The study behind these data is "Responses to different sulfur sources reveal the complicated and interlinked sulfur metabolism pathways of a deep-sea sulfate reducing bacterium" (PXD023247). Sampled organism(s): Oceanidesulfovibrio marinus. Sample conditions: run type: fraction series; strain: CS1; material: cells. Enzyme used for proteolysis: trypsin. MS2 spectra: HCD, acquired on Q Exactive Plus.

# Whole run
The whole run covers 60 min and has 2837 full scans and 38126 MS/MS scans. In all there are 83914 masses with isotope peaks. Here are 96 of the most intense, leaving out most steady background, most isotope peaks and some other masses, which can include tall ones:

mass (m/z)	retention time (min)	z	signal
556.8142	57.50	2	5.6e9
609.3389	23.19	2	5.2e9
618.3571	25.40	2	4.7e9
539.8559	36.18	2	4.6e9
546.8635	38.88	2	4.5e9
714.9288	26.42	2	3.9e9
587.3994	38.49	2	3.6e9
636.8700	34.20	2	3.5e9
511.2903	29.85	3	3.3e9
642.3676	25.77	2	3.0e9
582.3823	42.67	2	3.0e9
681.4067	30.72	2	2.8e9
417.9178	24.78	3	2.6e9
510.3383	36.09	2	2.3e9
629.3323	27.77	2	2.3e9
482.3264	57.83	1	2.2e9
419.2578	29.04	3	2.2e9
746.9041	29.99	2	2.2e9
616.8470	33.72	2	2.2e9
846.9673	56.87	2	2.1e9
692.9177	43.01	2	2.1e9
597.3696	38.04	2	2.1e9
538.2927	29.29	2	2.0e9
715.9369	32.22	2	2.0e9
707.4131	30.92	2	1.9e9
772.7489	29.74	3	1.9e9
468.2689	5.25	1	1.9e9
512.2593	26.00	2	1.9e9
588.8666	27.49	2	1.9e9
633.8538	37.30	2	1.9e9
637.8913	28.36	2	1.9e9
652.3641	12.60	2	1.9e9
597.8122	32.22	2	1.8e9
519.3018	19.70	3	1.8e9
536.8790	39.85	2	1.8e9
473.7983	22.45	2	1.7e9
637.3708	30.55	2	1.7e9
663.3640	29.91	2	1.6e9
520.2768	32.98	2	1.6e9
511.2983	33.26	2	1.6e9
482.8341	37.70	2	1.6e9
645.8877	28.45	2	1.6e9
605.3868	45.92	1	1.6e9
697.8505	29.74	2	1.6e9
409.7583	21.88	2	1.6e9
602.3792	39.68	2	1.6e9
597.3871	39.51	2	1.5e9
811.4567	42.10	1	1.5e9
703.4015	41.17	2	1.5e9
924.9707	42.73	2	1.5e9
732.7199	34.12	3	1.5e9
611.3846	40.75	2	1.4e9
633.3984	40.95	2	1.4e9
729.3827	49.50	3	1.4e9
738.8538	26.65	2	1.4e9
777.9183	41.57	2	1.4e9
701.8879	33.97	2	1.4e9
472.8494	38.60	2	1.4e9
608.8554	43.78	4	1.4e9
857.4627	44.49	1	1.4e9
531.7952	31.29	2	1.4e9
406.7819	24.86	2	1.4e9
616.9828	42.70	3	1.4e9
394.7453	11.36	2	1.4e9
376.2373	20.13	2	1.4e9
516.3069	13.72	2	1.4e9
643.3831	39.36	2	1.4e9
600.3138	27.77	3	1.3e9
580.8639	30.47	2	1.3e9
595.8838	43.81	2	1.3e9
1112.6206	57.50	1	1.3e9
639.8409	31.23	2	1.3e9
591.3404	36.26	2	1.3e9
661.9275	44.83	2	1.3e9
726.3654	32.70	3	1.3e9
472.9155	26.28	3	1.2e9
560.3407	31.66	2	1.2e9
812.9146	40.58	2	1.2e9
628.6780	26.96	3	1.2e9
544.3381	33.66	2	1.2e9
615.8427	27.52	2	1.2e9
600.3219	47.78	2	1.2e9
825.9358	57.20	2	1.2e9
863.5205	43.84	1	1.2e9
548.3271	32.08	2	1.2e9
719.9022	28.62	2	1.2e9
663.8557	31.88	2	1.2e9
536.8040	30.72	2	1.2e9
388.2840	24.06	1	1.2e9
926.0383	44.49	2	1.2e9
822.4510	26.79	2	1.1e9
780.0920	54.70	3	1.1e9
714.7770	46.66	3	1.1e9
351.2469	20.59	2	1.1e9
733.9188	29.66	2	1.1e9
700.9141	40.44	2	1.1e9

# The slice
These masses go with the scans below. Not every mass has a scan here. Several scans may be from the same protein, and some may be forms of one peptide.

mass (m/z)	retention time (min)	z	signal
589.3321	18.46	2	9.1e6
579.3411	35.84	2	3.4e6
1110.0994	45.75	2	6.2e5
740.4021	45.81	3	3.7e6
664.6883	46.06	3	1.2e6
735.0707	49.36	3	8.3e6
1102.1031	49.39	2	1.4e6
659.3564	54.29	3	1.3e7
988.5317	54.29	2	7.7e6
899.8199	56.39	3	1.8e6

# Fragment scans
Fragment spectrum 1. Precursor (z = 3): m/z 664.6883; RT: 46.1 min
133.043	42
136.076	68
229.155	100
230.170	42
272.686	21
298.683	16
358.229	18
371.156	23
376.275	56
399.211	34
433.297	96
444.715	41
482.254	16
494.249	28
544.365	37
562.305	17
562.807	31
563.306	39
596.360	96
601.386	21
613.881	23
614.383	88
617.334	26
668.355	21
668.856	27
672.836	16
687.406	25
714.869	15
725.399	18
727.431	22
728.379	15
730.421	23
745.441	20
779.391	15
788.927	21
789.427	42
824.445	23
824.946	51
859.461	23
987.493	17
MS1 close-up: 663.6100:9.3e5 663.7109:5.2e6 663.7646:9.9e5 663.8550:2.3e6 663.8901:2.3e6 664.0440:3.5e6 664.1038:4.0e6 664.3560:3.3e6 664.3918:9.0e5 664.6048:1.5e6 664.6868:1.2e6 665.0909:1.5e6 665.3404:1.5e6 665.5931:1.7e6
Putative IDs:
1. [TMT6plex]-LIC[Carbamidomethyl]AM[Oxidation]EGLEITNNLR (0.90)
From: Leucine-binding protein domain-containing protein (DQK91_05260, A0A6P1ZKE0)
Ion assignments: 617.334 is y(5), 730.421 is y(6), 859.461 is y(7), 687.406 is b(4), 133.043 is immonium C(cam), 230.170 is whole tag

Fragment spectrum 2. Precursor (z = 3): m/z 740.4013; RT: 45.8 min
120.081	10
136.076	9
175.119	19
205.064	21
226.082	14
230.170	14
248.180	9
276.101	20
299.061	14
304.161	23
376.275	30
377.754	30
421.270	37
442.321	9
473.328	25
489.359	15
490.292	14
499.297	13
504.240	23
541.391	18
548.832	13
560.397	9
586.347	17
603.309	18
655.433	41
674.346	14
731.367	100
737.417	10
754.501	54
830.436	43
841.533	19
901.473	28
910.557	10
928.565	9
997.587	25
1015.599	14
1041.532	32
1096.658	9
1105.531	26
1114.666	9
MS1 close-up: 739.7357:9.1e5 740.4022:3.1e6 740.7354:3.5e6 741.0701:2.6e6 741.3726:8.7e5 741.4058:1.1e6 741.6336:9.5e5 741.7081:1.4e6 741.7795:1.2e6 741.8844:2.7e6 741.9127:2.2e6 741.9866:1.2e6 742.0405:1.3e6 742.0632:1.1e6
Putative IDs:
1. [TMT6plex]-VLVGGVSSSVGM[Oxidation]AVGAVAEER (0.99)
From: Leucine-binding protein domain-containing protein (DQK91_05260, A0A6P1ZKE0)
Ion assignments: 175.119 is y(1), 304.161 is y(2), 504.240 is y(4), 603.309 is y(5), 674.346 is y(6), 731.367 is y(7), 830.436 is y(8), 901.473 is y(9), 1105.531 is y(11), 442.321 is b(2), 541.391 is b(3), 655.433 is b(5), 754.501 is b(6), 841.533 is b(7), 928.565 is b(8), 1015.599 is b(9), 1114.666 is b(10), 1041.532 is y(11)-CH4SO, 910.557 is b(8)-H2O, 997.587 is b(9)-H2O, 1096.658 is b(10)-H2O, 205.064 is GM[Oxidation] internal, 276.101 is GM[Oxidation]A internal, 230.170 is whole tag

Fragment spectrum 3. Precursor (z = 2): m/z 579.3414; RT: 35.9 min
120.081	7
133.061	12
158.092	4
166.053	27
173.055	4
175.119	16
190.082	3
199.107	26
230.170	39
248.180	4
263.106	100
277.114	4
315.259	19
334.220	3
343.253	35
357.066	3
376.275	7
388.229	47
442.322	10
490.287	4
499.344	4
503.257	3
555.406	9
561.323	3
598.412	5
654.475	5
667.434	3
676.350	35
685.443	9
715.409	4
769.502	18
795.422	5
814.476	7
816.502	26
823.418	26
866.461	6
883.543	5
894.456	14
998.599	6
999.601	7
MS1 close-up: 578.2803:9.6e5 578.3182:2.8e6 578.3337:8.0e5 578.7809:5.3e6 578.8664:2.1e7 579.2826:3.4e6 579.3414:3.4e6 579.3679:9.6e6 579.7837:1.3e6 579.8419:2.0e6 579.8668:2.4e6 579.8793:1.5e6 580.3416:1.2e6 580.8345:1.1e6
Putative IDs:
1. [TMT6plex]-IGVVSPVSGN (0.98)
From: Leucine-binding protein domain-containing protein (DQK91_05260, A0A6P1ZKE0)
Ion assignments: 133.061 is y(1), 190.082 is y(2), 277.114 is y(3), 343.253 is b(1), 499.344 is b(3), 598.412 is b(4), 685.443 is b(5), 173.055 is y(2)-NH3, 667.434 is b(5)-H2O, 315.259 is a(1), 230.170 is whole tag

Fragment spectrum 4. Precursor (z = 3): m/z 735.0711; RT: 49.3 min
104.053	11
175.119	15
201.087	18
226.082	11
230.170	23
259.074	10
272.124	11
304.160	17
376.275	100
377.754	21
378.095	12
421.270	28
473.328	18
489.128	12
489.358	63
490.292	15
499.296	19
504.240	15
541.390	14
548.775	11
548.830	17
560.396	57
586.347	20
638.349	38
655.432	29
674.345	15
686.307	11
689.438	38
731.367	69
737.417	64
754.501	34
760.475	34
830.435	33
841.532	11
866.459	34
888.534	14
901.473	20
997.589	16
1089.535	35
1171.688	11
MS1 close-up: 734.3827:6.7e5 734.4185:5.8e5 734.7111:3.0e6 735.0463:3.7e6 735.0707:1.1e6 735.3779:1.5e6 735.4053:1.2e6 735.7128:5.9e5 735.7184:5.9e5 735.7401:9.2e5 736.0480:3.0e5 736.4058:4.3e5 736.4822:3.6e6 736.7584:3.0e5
Against scan 2, this peptide measures about 15.99 Da lighter. Recurring here: that scan's b(7), y(1), y(2), y(4), y(6), y(7), y(8) and y(9). Shifted by that mass: scan 2's y(11) to 1089.535.
Putative IDs:
1. [TMT6plex]-VLVGGVSSSVGMAVGAVAEER (0.99)
From: Leucine-binding protein domain-containing protein (DQK91_05260, A0A6P1ZKE0)
Ion assignments: 175.119 is y(1), 304.160 is y(2), 504.240 is y(4), 674.345 is y(6), 731.367 is y(7), 830.435 is y(8), 901.473 is y(9), 1089.535 is y(11), 541.390 is b(3), 655.432 is b(5), 754.501 is b(6), 841.532 is b(7), 1171.688 is b(11), 997.589 is b(9)-H2O, 104.053 is immonium M, 230.170 is whole tag
Likely interfering peptide: [TMT6plex]-GFGFVEM[Oxidation]DDAGAAEAIK[TMT6plex] (3+, m/z 734.71): 376.275 is y(1), 489.358 is y(2), 560.396 is y(3), 638.349 is b(4), 689.438 is y(4), 737.417 is b(5), 760.475 is y(5), 866.459 is b(6), 888.534 is y(7)

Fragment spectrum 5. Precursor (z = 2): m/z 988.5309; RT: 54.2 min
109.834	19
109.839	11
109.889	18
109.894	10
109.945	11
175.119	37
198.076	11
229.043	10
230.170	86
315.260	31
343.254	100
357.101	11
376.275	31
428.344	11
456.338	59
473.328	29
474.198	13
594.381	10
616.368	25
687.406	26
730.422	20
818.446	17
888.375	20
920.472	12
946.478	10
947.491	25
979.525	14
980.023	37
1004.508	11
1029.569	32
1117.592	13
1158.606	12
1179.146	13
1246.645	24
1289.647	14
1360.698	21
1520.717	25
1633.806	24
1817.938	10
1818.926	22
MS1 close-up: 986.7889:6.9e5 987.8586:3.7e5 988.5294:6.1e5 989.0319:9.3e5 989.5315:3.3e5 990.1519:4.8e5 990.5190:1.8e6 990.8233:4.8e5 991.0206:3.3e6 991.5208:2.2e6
Putative IDs:
1. [TMT6plex]-LIC[Carbamidomethyl]AMEGLEITNNLR (0.99)
From: Leucine-binding protein domain-containing protein (DQK91_05260, A0A6P1ZKE0)
Ion assignments: 175.119 is y(1), 730.422 is y(6), 1029.569 is y(9), 1158.606 is y(10), 1289.647 is y(11), 1360.698 is y(12), 1520.717 is y(13), 1633.806 is y(14), 343.254 is b(1), 456.338 is b(2), 616.368 is b(3), 687.406 is b(4), 818.446 is b(5), 947.491 is b(6), 1004.508 is b(7), 1117.592 is b(8), 1246.645 is b(9), 315.260 is a(1), 428.344 is a(2), 979.525 is precursor-H2O²⁺, 980.023 is precursor-NH3²⁺, 230.170 is whole tag

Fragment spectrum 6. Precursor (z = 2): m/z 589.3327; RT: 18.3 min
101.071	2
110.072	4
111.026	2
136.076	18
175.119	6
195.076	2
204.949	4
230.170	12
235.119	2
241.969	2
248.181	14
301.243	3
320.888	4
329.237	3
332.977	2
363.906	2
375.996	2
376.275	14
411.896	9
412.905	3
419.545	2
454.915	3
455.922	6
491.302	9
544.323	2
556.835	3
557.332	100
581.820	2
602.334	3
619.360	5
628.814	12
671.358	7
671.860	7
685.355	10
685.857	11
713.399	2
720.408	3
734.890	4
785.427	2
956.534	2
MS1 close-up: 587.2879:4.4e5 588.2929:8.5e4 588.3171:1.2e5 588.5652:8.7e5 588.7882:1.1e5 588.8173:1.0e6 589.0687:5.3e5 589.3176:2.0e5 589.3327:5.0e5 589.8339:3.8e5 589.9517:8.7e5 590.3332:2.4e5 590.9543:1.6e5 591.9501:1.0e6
Putative IDs:
1. [TMT6plex]-VGASM[Oxidation]AALGR (0.55)
From: Leucine-binding protein domain-containing protein (DQK91_05260, A0A6P1ZKE0), if the peptide is right
Ion assignments: 175.119 is y(1), 329.237 is b(1), 544.323 is b(4), 785.427 is y(9)-CH4SO, 301.243 is a(1), 557.332 is precursor-CH4SO²⁺, 230.170 is whole tag

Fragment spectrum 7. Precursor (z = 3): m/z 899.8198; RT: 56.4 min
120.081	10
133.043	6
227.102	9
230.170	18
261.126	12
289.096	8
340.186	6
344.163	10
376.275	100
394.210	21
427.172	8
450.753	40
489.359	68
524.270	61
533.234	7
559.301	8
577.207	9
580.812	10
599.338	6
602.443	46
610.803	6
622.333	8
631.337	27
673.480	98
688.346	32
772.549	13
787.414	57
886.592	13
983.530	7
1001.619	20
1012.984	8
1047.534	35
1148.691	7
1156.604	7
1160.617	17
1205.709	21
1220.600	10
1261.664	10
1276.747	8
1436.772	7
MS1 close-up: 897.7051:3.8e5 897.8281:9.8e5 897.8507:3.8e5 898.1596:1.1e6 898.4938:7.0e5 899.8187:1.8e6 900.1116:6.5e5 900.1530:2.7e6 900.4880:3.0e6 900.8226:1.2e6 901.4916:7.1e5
Putative IDs:
1. [TMT6plex]-NSGAEVLM[Oxidation]ITC[Carbamidomethyl]AGFDNVALLK[TMT6plex] (0.99)
From: Leucine-binding protein domain-containing protein (DQK91_05260, A0A6P1ZKE0)
Ion assignments: 376.275 is y(1), 489.359 is y(2), 602.443 is y(3), 673.480 is y(4), 772.549 is y(5), 886.592 is y(6), 1001.619 is y(7), 1148.691 is y(8), 1205.709 is y(9), 1276.747 is y(10), 1436.772 is y(11), 559.301 is b(4), 688.346 is b(5), 787.414 is b(6), 1047.534 is b(8), 1160.617 is b(9), 1261.664 is b(10), 983.530 is b(8)-CH4SO, 261.126 is LM[Oxidation] internal, 289.096 is C[Carbamidomethyl]AG internal, 120.081 is immonium F, 133.043 is immonium C(cam), 230.170 is whole tag

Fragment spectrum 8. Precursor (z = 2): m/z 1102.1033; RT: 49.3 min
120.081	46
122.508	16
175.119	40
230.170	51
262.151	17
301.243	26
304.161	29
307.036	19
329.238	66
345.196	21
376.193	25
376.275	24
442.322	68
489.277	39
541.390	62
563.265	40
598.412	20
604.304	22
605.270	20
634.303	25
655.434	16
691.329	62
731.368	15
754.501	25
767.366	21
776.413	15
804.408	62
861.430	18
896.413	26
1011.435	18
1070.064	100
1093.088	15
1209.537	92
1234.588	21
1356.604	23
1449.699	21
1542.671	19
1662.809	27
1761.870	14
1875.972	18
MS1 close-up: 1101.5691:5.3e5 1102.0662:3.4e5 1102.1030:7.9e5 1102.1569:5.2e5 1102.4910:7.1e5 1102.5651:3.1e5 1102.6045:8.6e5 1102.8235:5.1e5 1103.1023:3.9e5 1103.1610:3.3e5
Same neutral mass as scan 4, at another charge and at about the same time. Recurring here: scan 4's b(3), b(5), b(6), y(1), y(2) and y(7).
Putative IDs:
1. [TMT6plex]-VLVGGVSSSVGMAVGAVAEER (0.90)
From: Leucine-binding protein domain-containing protein (DQK91_05260, A0A6P1ZKE0)
Ion assignments: 175.119 is y(1), 304.161 is y(2), 731.368 is y(7), 1449.699 is y(15), 1662.809 is y(18), 1761.870 is y(19), 329.238 is b(1), 442.322 is b(2), 541.390 is b(3), 598.412 is b(4), 655.434 is b(5), 754.501 is b(6), 301.243 is a(1), 1093.088 is precursor-H2O²⁺, 230.170 is whole tag

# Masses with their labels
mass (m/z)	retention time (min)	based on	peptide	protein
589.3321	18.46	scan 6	[TMT6plex]-VGASM[Oxidation]AALGR (uncertain)	Leucine-binding protein domain-containing protein (A0A6P1ZKE0), if the peptide is right
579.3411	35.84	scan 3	[TMT6plex]-IGVVSPVSGN	Leucine-binding protein domain-containing protein (A0A6P1ZKE0)
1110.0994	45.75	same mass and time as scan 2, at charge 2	[TMT6plex]-VLVGGVSSSVGM[Oxidation]AVGAVAEER	Leucine-binding protein domain-containing protein (A0A6P1ZKE0)
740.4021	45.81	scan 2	[TMT6plex]-VLVGGVSSSVGM[Oxidation]AVGAVAEER	Leucine-binding protein domain-containing protein (A0A6P1ZKE0)
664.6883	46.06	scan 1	[TMT6plex]-LIC[Carbamidomethyl]AM[Oxidation]EGLEITNNLR	Leucine-binding protein domain-containing protein (A0A6P1ZKE0)
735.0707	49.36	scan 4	[TMT6plex]-VLVGGVSSSVGMAVGAVAEER	Leucine-binding protein domain-containing protein (A0A6P1ZKE0)
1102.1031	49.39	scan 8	[TMT6plex]-VLVGGVSSSVGMAVGAVAEER	Leucine-binding protein domain-containing protein (A0A6P1ZKE0)
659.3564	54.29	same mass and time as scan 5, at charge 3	[TMT6plex]-LIC[Carbamidomethyl]AMEGLEITNNLR	Leucine-binding protein domain-containing protein (A0A6P1ZKE0)
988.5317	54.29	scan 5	[TMT6plex]-LIC[Carbamidomethyl]AMEGLEITNNLR	Leucine-binding protein domain-containing protein (A0A6P1ZKE0)
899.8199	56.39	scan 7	[TMT6plex]-NSGAEVLM[Oxidation]ITC[Carbamidomethyl]AGFDNVALLK[TMT6plex]	Leucine-binding protein domain-containing protein (A0A6P1ZKE0)

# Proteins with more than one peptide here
- Scans 1, 2, 3, 4, 5, 7 and 8: 4 peptides of Leucine-binding protein domain-containing protein (DQK91_05260, A0A6P1ZKE0). These scans cover residues 58-67, 124-144, 243-263 and 359-373 of its 433 residues. Scan 6 may belong here too.